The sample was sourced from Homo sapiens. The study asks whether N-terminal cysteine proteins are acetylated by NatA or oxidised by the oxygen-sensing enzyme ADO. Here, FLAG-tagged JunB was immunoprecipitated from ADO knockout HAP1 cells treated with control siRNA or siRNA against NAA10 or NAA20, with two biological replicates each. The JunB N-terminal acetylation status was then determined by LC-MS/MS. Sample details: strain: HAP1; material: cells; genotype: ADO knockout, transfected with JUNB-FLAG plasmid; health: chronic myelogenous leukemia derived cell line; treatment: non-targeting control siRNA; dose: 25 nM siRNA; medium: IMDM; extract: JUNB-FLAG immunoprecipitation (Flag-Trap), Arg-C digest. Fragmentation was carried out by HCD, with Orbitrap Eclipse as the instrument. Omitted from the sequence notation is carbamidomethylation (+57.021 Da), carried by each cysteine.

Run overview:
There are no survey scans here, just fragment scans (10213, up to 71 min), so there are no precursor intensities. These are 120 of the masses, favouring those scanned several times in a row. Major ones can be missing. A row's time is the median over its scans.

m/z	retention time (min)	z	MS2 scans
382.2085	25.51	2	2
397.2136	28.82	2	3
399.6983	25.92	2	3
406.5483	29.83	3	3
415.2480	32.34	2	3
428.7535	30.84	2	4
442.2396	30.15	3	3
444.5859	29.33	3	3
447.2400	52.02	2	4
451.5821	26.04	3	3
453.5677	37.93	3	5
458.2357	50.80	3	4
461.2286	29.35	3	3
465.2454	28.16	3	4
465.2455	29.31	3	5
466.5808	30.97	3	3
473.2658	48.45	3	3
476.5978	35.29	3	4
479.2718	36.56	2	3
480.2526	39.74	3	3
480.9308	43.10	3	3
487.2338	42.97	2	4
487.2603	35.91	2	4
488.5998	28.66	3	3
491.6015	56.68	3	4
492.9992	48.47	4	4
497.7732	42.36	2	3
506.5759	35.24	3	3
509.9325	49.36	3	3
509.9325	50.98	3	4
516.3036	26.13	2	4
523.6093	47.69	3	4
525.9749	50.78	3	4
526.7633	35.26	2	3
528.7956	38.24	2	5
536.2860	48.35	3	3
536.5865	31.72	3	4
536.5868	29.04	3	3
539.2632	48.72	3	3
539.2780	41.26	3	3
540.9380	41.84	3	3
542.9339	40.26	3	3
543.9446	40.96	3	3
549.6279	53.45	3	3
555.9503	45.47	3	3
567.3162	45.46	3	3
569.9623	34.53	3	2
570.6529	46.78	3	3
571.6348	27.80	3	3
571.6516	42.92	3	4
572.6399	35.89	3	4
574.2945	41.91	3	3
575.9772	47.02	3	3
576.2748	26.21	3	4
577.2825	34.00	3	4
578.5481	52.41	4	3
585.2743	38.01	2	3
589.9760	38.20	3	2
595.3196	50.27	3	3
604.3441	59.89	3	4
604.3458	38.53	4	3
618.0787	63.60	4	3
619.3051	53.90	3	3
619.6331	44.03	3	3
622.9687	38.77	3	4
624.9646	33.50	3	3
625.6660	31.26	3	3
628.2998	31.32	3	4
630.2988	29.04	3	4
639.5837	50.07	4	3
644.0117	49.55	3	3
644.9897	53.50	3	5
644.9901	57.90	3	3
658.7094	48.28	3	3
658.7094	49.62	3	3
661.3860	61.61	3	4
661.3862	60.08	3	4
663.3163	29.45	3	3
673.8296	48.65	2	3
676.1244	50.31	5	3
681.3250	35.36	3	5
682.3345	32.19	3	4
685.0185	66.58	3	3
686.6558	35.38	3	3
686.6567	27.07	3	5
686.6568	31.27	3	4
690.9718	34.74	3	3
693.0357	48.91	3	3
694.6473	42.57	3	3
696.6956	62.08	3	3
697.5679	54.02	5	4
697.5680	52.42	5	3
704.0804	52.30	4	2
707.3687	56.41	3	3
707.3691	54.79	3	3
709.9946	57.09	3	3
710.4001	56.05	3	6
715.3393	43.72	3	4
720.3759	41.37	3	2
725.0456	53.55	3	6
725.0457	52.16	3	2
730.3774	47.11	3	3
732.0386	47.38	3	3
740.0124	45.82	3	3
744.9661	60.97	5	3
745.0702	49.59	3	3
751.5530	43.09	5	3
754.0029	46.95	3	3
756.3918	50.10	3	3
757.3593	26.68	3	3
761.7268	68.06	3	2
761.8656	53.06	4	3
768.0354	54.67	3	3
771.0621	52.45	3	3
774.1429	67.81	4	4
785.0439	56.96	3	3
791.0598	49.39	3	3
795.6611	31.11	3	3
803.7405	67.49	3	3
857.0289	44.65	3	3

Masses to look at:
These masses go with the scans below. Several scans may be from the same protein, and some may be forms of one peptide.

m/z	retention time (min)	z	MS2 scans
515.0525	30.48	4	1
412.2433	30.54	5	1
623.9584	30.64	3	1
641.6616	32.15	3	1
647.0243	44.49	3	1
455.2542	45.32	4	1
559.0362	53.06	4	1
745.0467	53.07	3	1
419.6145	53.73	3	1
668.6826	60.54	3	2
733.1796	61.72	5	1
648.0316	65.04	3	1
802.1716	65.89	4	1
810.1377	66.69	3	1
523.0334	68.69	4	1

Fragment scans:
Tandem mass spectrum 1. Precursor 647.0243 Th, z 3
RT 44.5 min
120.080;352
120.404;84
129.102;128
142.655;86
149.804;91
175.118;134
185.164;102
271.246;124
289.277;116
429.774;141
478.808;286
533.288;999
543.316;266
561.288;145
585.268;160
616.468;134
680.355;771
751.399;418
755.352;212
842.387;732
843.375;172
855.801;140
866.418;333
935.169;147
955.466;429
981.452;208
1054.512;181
First choice: RPLYKNIVLSGGSTMFR (90%)
Ion assignments: {"y1+": 175.12, "y7+": 755.35, "y8+": 842.39, "y9+": 955.47, "immonium F": 120.08}

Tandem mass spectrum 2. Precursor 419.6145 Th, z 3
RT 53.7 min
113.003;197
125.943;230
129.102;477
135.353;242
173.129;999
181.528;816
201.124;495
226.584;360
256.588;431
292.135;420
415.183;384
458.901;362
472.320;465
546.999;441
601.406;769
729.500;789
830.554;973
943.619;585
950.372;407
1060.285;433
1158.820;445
First choice: LSILTKSLLLR (99%)
Ion assignments: {"y5+": 601.41, "y6+": 729.50, "y7+": 830.55, "y8++": 472.32, "b2+": 201.12, "a2+": 173.13}

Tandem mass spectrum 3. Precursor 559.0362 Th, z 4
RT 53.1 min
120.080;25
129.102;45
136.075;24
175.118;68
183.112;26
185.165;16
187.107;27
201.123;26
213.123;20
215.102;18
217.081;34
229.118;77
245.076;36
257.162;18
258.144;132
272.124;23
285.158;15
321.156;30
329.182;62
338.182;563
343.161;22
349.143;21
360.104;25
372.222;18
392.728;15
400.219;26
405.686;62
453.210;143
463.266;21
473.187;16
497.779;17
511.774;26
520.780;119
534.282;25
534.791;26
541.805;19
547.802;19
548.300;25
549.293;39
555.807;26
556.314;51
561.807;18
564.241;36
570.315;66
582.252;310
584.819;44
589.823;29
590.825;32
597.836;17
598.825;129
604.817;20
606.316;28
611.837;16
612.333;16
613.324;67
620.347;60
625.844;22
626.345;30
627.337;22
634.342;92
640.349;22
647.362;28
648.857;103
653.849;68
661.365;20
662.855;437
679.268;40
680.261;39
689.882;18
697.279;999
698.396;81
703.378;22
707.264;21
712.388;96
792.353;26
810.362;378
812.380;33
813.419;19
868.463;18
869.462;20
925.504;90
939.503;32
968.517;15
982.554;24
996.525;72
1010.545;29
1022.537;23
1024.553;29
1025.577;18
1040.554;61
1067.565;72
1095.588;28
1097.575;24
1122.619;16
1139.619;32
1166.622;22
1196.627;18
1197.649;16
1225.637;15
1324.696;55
First choice: SGLAAKHFIDVGAGVIDEDYR (99%)
Ion assignments: {"y1+": 175.12, "y2+": 338.18, "y3+": 453.21, "y4+": 582.25, "y5+": 697.28, "y5++": 349.14, "y6+": 810.36, "y6++": 405.69, "b3+": 258.14, "b4+": 329.18, "b5+": 400.22, "b9++": 463.27, "b10+": 1040.55, "b10++": 520.78, "b11+": 1139.62, "b11++": 570.32, "b12++": 598.83, "b13++": 634.34, "b14+": 1324.70, "b14++": 662.86, "b15++": 712.39, "y2-NH3+": 321.16, "y4-H2O+": 564.24, "y5-H2O+": 679.27, "y6-H2O+": 792.35, "b7-H2O+": 647.36, "b10-H2O+": 1022.54, "b10-H2O++": 511.77, "b12-H2O++": 589.82, "b14-H2O++": 653.85, "b15-H2O++": 703.38, "a5+": 372.22, "internal DV-CO": 187.11, "internal ID-CO": 201.12, "internal DV": 215.10, "internal DE-CO": 217.08, "internal ID": 229.12, "internal DE": 245.08, "internal DVG": 272.12, "internal VGAG": 285.16, "internal DVGA": 343.16, "internal DED": 360.10, "internal IDED": 473.19, "immonium F": 120.08, "immonium Y": 136.08}

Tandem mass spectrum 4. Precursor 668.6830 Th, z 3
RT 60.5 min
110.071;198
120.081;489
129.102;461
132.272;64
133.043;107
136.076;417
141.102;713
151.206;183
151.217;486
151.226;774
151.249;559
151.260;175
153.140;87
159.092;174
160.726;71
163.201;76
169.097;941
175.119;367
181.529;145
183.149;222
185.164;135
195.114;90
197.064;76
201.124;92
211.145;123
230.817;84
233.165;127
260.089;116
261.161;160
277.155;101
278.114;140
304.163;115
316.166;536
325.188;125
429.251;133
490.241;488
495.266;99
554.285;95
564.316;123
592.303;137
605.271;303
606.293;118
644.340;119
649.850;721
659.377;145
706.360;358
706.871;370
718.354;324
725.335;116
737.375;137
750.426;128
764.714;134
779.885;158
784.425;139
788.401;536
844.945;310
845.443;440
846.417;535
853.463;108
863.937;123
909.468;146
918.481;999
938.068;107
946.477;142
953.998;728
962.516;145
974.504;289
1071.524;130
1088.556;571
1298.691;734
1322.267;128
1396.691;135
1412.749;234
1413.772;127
First choice: PAFLYNPLNKQIDWER (99%)
Ion assignments: {"y1+": 175.12, "y2+": 304.16, "y3+": 490.24, "y4+": 605.27, "y5+": 718.35, "y6+": 846.42, "y7+": 974.50, "y8+": 1088.56, "y10+": 1298.69, "y10++": 649.85, "y11++": 706.87, "y12++": 788.40, "y13++": 844.95, "y14++": 918.48, "y15++": 954.00, "b2+": 169.10, "b3+": 316.17, "b4+": 429.25, "b6+": 706.36, "y8-NH3+": 1071.52, "y12-NH3++": 779.89, "y14-H2O++": 909.47, "a2+": 141.10, "internal PL-CO": 183.15, "internal PL": 211.15, "internal FL-CO": 233.17, "internal FL": 261.16, "internal LY": 277.16, "internal YN": 278.11, "internal NPL": 325.19, "internal AFLY": 495.27, "immonium F": 120.08, "immonium Y": 136.08, "immonium W": 159.09, "y13++ 13C": 845.44}

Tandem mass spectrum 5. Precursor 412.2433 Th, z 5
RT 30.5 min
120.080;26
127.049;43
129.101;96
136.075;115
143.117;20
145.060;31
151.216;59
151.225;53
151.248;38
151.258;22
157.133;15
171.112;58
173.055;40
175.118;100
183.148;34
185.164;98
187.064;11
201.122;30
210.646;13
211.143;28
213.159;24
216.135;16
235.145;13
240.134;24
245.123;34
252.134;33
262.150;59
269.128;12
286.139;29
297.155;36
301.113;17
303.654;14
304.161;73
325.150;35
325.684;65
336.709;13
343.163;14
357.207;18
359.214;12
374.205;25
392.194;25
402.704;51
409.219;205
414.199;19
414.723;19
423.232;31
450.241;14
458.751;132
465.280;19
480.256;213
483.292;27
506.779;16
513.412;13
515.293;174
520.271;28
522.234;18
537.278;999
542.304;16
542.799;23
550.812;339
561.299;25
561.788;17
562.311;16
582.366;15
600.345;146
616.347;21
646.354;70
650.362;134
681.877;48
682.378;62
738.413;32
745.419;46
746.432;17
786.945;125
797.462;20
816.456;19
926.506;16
First choice: IVGSKPLYVALAQRKEER (99%)
Ion assignments: {"y1+": 175.12, "y2+": 304.16, "y4+": 561.30, "y6++": 423.23, "y7++": 458.75, "y8++": 515.29, "y9++": 550.81, "y10++": 600.35, "y11++": 681.88, "y12++": 738.41, "y13++": 786.95, "b2+": 213.16, "b6+": 582.37, "y6-NH3++": 414.72, "y7-NH3++": 450.24, "y8-NH3++": 506.78, "a2+": 185.16, "internal PLY": 374.21, "internal QRKE": 542.30, "immonium Y": 136.08, "y11++ 13C": 682.38}
Probable co-eluting peptide: GDLGAFSR, charge 2, m/z 411.71; its peaks: b2+ 173.06, y2+ 262.15, b3+ 286.14, b4+ 343.16, y3+ 409.22, b5+ 414.20, y4+ 480.26, y5+ 537.28, y6+ 650.36

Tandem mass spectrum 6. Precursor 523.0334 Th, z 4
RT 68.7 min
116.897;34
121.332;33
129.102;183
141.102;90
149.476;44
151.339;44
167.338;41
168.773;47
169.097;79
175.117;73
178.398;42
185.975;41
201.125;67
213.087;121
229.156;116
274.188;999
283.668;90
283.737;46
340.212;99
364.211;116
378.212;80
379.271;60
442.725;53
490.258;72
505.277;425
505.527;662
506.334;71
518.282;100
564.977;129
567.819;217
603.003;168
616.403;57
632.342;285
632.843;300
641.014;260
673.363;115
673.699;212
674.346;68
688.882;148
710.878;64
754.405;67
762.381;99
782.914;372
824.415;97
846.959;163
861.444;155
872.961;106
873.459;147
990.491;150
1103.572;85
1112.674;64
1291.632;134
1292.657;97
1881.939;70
First choice: APDLKGMLEVFRELTDVR (99%)
Ion assignments: {"y1+": 175.12, "y2+": 274.19, "y4+": 490.26, "y8++": 518.28, "y9++": 567.82, "y10++": 632.34, "y11++": 688.88, "y12++": 754.41, "y13++": 782.91, "y14++": 846.96, "y14+++": 564.98, "y16+++": 641.01, "y17+++": 673.36, "y17++++": 505.28, "b2+": 169.10, "a2+": 141.10, "internal PD": 213.09, "y17++++ 13C": 505.53, "y10++ 13C": 632.84, "y17+++ 13C": 673.70}

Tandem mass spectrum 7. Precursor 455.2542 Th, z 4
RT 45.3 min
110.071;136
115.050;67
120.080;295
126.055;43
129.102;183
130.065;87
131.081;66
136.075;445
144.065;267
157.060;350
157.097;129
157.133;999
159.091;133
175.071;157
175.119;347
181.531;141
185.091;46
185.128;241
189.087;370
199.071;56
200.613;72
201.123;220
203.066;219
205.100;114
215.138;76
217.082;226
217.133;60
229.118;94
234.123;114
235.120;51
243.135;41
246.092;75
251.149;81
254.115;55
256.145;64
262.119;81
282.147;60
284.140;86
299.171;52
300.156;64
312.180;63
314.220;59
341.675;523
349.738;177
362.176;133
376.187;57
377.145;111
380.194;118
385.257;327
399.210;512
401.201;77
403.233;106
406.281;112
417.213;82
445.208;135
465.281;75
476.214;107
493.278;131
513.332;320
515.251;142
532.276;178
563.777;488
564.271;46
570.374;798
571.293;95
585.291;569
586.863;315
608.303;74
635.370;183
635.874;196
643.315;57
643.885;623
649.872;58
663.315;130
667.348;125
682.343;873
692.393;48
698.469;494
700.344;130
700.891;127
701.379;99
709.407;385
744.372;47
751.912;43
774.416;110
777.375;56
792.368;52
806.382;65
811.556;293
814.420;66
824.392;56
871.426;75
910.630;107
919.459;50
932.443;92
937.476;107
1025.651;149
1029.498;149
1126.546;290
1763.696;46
First choice: ALDTMNFDVIKGKPIR (99%)
Ion assignments: {"y1+": 175.12, "y3+": 385.26, "y5+": 570.37, "y6+": 698.47, "y6++": 349.74, "y7+": 811.56, "y7++": 406.28, "y8+": 910.63, "y9+": 1025.65, "y9++": 513.33, "y10++": 586.86, "y11++": 643.89, "y12++": 709.41, "b2+": 185.13, "b3+": 300.16, "b4+": 401.20, "y11-NH3++": 635.37, "y12-NH3++": 700.89, "b3-H2O+": 282.15, "a2+": 157.13, "internal KGK": 314.22, "internal NFD": 377.15, "internal NFDV": 476.21, "immonium F": 120.08, "y11-NH3++ 13C": 635.87}

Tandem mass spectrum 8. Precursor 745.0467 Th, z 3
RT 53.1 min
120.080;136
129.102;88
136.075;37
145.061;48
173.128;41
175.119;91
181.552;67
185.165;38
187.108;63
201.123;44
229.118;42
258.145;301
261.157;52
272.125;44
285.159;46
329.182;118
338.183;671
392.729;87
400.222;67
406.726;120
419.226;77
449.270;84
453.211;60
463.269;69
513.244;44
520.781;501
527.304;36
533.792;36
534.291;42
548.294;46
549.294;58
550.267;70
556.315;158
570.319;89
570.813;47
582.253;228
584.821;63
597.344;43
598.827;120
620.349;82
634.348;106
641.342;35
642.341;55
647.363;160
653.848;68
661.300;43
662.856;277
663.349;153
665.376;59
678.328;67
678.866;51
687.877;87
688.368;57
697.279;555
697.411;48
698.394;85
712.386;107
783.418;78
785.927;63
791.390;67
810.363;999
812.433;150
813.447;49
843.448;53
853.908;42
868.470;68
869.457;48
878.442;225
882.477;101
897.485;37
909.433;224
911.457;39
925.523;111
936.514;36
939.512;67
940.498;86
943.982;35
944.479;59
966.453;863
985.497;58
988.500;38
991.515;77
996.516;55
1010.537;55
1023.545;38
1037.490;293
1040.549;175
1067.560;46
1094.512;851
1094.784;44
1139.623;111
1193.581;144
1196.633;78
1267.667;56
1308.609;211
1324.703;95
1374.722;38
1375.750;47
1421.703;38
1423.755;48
Same neutral mass as scan 3, in a different charge state and at about the same time. The peaks in common include that scan's b14++, b15++, y1+, y2+, y3+, y4+, y5+ and y6+.
First choice: SGLAAKHFIDVGAGVIDEDYR (99%)
Ion assignments: {"y1+": 175.12, "y2+": 338.18, "y3+": 453.21, "y4+": 582.25, "y5+": 697.28, "y6+": 810.36, "y7+": 909.43, "y8+": 966.45, "y9+": 1037.49, "y10+": 1094.51, "y11+": 1193.58, "y12+": 1308.61, "y13+": 1421.70, "y18++": 988.50, "b2+": 145.06, "b3+": 258.15, "b4+": 329.18, "b5+": 400.22, "b7+": 665.38, "b8+": 812.43, "b8++": 406.73, "b9+": 925.52, "b9++": 463.27, "b10+": 1040.55, "b10++": 520.78, "b11+": 1139.62, "b11++": 570.32, "b12+": 1196.63, "b12++": 598.83, "b13+": 1267.67, "b13++": 634.35, "b14+": 1324.70, "b14++": 662.86, "b15+": 1423.76, "b15++": 712.39, "y17-H2O++": 943.98, "y17-NH3++": 944.48, "b7-H2O+": 647.36, "b14-H2O++": 653.85, "internal ID-CO": 201.12, "internal ID": 229.12, "internal DVG": 272.13, "internal VGAG": 285.16, "internal HFID": 513.24, "immonium F": 120.08, "immonium Y": 136.08}

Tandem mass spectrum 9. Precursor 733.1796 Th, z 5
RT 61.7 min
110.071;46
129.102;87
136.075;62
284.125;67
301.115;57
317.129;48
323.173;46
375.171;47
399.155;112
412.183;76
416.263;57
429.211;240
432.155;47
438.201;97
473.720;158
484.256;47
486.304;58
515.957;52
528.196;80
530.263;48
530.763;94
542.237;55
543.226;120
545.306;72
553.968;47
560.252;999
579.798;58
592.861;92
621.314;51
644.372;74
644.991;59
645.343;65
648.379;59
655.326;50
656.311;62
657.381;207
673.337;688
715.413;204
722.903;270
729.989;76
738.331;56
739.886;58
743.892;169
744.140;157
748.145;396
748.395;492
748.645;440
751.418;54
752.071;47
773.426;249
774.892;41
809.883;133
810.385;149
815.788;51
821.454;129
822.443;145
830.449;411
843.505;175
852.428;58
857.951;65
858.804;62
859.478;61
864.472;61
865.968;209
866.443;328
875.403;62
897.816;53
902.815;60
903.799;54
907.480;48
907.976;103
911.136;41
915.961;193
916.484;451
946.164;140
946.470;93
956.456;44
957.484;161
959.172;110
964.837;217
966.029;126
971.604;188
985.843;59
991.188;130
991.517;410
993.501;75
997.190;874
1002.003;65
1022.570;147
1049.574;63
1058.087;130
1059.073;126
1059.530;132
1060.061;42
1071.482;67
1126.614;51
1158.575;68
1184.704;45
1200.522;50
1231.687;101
First choice: KDGQMLPGEDEPLHALVTANTMENVKKAVEQIR (99%)
Ion assignments: {"y3+": 416.26, "y4+": 545.31, "y5+": 644.37, "y6+": 715.41, "y7+": 843.51, "y8+": 971.60, "y8++": 486.30, "y10++": 592.86, "y11++": 657.38, "y12++": 722.90, "y13++": 773.43, "y13+++": 515.96, "y14++": 830.45, "y14+++": 553.97, "y15++": 865.97, "y16++": 916.48, "y17++": 966.03, "y18++": 1022.57, "y19++": 1058.09, "y20++": 1126.61, "y20+++": 751.42, "y22++": 1231.69, "y22+++": 821.45, "y23+++": 864.47, "y24+++": 902.82, "y26+++": 964.84, "y27+++": 997.19, "b4+": 429.21, "b5+": 560.25, "b6+": 673.34, "b9+": 956.46, "b10+": 1071.48, "b11+": 1200.52, "b15++": 809.88, "b17++": 915.96, "b19++": 1002.00, "y11-H2O++": 648.38, "y16-H2O++": 907.48, "y16-NH3++": 907.98, "y19-NH3++": 1049.57, "b3-NH3+": 284.13, "b4-NH3+": 412.18, "b5-H2O+": 542.24, "b5-NH3+": 543.23, "b6-H2O+": 655.33, "b6-NH3+": 656.31, "b8-NH3+": 810.39, "b18-H2O++": 957.48, "a6+": 645.34, "internal DGQ": 301.12, "internal GQM": 317.13, "internal PGED": 399.16, "internal DGQM": 432.16, "internal PGEDE": 528.20, "immonium H": 110.07}

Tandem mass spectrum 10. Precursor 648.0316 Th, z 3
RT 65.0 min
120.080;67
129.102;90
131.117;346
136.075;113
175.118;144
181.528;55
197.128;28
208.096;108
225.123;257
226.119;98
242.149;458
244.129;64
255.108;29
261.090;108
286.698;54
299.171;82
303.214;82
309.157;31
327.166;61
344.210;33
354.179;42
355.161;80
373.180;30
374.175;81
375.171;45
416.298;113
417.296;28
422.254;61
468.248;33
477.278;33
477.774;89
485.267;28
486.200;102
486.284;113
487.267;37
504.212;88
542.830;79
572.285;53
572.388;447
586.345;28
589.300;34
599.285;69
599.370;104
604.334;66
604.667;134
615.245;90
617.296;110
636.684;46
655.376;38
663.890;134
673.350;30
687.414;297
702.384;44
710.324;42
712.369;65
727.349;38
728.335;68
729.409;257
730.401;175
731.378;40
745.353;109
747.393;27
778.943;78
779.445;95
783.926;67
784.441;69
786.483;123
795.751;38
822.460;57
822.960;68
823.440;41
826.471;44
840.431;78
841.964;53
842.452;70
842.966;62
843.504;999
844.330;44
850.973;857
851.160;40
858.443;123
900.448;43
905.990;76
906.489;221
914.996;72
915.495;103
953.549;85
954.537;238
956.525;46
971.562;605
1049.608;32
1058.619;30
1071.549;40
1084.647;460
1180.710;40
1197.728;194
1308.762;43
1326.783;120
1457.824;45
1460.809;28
First choice: LQGSVMELLQGVDGVIKR (99%)
Ion assignments: {"y1+": 175.12, "y2+": 303.21, "y3+": 416.30, "y5+": 572.39, "y5++": 286.70, "y6+": 687.41, "y6++": 344.21, "y7+": 786.48, "y8+": 843.50, "y8++": 422.25, "y9+": 971.56, "y9++": 486.28, "y10+": 1084.65, "y10++": 542.83, "y11+": 1197.73, "y11++": 599.37, "y12+": 1326.78, "y12++": 663.89, "y13+": 1457.82, "y13++": 729.41, "y14++": 778.94, "y15++": 822.46, "y16++": 850.97, "y17++": 915.00, "b2+": 242.15, "b3+": 299.17, "b5+": 485.27, "b7+": 745.35, "b8+": 858.44, "y8-NH3+": 826.47, "y9-H2O+": 953.55, "y9-NH3+": 954.54, "y9-H2O++": 477.28, "y9-NH3++": 477.77, "y11-NH3+": 1180.71, "y12-H2O+": 1308.76, "y12-NH3++": 655.38, "y16-H2O++": 841.96, "y16-NH3++": 842.45, "y17-H2O++": 905.99, "y17-NH3++": 906.49, "b2-NH3+": 225.12, "b5-NH3+": 468.25, "b6-NH3+": 599.29, "b7-H2O+": 727.35, "b7-NH3+": 728.34, "b8-H2O+": 840.43, "internal GSV-H2O": 226.12, "internal GSV": 244.13, "internal ME": 261.09, "internal MEL": 374.18, "internal GSVM": 375.17, "y14++ 13C": 779.45, "y15++ 13C": 822.96, "y17++ 13C": 915.50}

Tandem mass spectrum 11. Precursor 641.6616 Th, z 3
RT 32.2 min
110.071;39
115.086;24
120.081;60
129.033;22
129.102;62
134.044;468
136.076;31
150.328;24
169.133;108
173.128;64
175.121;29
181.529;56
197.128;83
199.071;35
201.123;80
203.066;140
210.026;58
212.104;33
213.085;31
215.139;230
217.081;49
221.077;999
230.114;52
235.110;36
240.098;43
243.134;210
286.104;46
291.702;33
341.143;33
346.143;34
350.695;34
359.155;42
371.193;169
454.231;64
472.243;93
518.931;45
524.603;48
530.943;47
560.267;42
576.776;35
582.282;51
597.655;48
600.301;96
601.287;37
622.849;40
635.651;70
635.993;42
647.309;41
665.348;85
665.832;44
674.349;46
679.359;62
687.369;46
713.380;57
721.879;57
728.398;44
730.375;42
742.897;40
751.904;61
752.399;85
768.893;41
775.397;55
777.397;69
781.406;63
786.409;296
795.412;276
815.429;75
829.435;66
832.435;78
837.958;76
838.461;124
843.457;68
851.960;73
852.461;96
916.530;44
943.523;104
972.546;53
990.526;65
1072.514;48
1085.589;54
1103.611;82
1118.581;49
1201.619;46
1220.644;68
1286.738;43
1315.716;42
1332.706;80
First choice: LEQTQKSKPVFSESLSD (99%)
Ion assignments: {"y1+": 134.04, "y2+": 221.08, "b2+": 243.13, "b3+": 371.19, "b4+": 472.24, "b5+": 600.30, "b6+": 728.40, "b7+": 815.43, "b8+": 943.52, "b12++": 687.37, "b13++": 751.90, "b14++": 795.41, "b15++": 851.96, "y2-H2O+": 203.07, "b4-H2O+": 454.23, "b5-H2O+": 582.28, "b13-H2O++": 742.90, "b14-H2O++": 786.41, "a2+": 215.14, "precursor-H2O+++": 635.65, "precursor-NH3+++": 635.99, "internal PV-CO": 169.13, "internal SL-CO": 173.13, "internal PV": 197.13, "internal SE-H2O": 199.07, "internal SL": 201.12, "internal QT-H2O": 212.10, "internal SE": 217.08, "internal QT": 230.11, "internal FS": 235.11, "internal EQT": 359.16, "internal PVFSES": 647.31, "immonium F": 120.08, "b13++ 13C": 752.40, "b15++ 13C": 852.46}

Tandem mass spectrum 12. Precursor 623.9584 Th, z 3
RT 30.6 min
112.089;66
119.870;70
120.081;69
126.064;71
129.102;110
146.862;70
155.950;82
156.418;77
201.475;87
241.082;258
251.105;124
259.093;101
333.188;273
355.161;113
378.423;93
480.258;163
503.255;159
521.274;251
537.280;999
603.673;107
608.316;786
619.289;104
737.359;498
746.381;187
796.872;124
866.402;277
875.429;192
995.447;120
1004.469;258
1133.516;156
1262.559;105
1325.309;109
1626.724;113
First choice: KAFSSPQEEEEAGFTGR (99%)
Ion assignments: {"y3+": 333.19, "y4+": 480.26, "y5+": 537.28, "y6+": 608.32, "y7+": 737.36, "y8+": 866.40, "y9+": 995.45, "b5+": 521.27, "b7+": 746.38, "b8+": 875.43, "b9+": 1004.47, "b10+": 1133.52, "b11+": 1262.56, "internal EE-H2O": 241.08, "internal EE": 259.09, "internal PQE": 355.16, "immonium F": 120.08}

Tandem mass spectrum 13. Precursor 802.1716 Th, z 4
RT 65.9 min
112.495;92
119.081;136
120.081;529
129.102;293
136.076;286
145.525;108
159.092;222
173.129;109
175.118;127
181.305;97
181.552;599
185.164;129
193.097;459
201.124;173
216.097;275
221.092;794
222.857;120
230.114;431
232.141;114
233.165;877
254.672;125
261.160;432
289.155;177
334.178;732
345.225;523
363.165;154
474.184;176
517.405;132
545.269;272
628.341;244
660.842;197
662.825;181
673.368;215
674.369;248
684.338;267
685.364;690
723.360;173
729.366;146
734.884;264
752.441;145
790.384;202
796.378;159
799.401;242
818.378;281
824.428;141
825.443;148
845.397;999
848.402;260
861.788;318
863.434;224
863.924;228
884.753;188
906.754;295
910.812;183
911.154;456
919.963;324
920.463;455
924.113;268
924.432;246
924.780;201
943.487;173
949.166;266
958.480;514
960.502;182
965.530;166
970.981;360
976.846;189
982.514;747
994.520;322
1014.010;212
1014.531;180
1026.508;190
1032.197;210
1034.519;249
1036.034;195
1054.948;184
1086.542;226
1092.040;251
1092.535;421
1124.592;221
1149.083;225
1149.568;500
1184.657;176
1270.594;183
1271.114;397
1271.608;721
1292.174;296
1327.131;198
First choice: LFTNFSGADLLKLTRDDVIQICGPADGIR (90%)
Ion assignments: {"y1+": 175.12, "y3+": 345.23, "y6+": 628.34, "y7+": 685.36, "y8+": 845.40, "y9+": 958.48, "y10+": 1086.54, "y21++": 1184.66, "y24++": 1292.17, "y24+++": 861.79, "y25+++": 910.81, "y27+++": 982.51, "b2+": 261.16, "b20++": 1124.59, "y7-H2O++": 334.18, "a2+": 233.17, "internal SGA": 216.10, "internal FTN": 363.17, "immonium F": 120.08, "y25+++ 13C": 911.15}

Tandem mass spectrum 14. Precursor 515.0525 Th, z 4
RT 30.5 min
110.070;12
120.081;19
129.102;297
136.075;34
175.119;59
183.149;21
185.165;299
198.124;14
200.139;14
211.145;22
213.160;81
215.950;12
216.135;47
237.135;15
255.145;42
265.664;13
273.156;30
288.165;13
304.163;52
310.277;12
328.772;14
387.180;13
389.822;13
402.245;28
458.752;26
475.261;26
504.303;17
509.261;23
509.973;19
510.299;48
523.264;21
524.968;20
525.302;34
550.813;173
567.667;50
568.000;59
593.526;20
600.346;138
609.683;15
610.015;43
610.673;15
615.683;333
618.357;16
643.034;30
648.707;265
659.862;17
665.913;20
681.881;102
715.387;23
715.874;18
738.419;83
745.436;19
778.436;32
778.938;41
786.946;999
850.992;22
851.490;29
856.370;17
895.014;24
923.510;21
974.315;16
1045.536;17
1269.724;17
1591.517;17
The same neutral mass as scan 5, in a different charge state and at about the same time. The peaks in common include that scan's y1+, y2+, y7++, y9++, y10++, y11++, y12++ and y13++.
First choice: IVGSKPLYVALAQRKEER (99%)
Ion assignments: {"y1+": 175.12, "y2+": 304.16, "y7++": 458.75, "y9++": 550.81, "y10++": 600.35, "y11++": 681.88, "y12++": 738.42, "y13++": 786.95, "y13+++": 524.97, "y14++": 850.99, "y14+++": 567.67, "y16+++": 615.68, "y17+++": 648.71, "b2+": 213.16, "y13-NH3++": 778.44, "a2+": 185.17, "internal PL-CO": 183.15, "internal SK-H2O": 198.12, "internal PL": 211.15, "internal SK": 216.14, "internal GSK-H2O": 255.15, "internal GSK": 273.16, "immonium Y": 136.08, "y13+++ 13C": 525.30, "y14+++ 13C": 568.00, "y13-NH3++ 13C": 778.94, "y14++ 13C": 851.49}

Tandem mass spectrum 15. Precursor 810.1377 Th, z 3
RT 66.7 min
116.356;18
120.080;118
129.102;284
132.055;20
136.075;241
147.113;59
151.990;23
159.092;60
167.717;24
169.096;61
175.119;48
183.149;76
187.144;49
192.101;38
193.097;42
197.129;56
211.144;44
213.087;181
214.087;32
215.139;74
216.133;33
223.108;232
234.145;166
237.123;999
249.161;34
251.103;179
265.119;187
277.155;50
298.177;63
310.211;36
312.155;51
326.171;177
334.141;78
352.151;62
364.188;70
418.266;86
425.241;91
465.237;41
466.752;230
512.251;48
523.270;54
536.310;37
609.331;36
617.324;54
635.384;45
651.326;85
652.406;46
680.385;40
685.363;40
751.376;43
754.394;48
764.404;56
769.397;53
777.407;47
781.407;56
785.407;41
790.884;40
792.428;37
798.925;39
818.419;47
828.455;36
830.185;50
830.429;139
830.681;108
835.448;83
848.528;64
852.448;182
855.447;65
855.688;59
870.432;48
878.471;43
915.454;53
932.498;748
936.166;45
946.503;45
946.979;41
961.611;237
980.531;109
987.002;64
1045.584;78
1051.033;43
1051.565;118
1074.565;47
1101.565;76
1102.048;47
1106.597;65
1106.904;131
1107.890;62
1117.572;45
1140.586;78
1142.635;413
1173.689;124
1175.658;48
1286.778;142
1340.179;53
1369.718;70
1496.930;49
First choice: KVPDVLPVLPDLPLPAIQANYR (99%)
Ion assignments: {"y1+": 175.12, "y4+": 523.27, "y5+": 651.33, "y6+": 764.40, "y7+": 835.45, "y8+": 932.50, "y8++": 466.75, "y9+": 1045.58, "y10+": 1142.64, "b6+": 652.41, "b8+": 848.53, "b9+": 961.61, "b11+": 1173.69, "b12+": 1286.78, "b14+": 1496.93, "y7-NH3+": 818.42, "b2-NH3+": 211.14, "b6-NH3+": 635.38, "internal VLP": 310.21, "internal VPD": 312.16, "internal LPD": 326.17, "internal PDVL": 425.24, "internal PDLPL": 536.31, "immonium Y": 136.08}

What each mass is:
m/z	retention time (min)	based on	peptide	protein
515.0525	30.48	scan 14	IVGSKPLYVALAQRKEER	PABPC4
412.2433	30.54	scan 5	IVGSKPLYVALAQRKEER	PABPC4
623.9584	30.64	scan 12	KAFSSPQEEEEAGFTGR	ELOA
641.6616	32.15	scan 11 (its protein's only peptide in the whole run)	LEQTQKSKPVFSESLSD	TIMM8A (rests on one peptide)
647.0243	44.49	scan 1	RPLYKNIVLSGGSTMFR	ACTR3
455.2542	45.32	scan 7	ALDTMNFDVIKGKPIR	PABPC4
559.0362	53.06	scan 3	SGLAAKHFIDVGAGVIDEDYR	DUT
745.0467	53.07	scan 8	SGLAAKHFIDVGAGVIDEDYR	DUT
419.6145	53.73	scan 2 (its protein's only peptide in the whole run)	LSILTKSLLLR	TTF2 (rests on one peptide)
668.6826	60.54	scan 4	PAFLYNPLNKQIDWER	C1orf52
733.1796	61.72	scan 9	KDGQMLPGEDEPLHALVTANTMENVKKAVEQIR	SF1
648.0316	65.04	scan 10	LQGSVMELLQGVDGVIKR	TRIM5
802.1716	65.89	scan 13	LFTNFSGADLLKLTRDDVIQICGPADGIR	TFCP2
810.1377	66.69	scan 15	KVPDVLPVLPDLPLPAIQANYR	ELOA
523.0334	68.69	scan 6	APDLKGMLEVFRELTDVR	TRIM5

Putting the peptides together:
- Scans 5, 7 and 14: 2 peptides of Polyadenylate-binding protein 4 (PABPC4, Q13310). These scans cover residues 68-83 and 357-374 of its 644 residues.
- Scans 6 and 10: 2 peptides of Tripartite motif-containing protein 5 (TRIM5, Q9C035). These scans cover residues 239-256 and 278-295 of its 493 residues.
- Scans 12 and 15: 2 peptides of Elongin-A (ELOA, Q14241). These scans cover residues 475-496 and 512-528 of its 772 residues.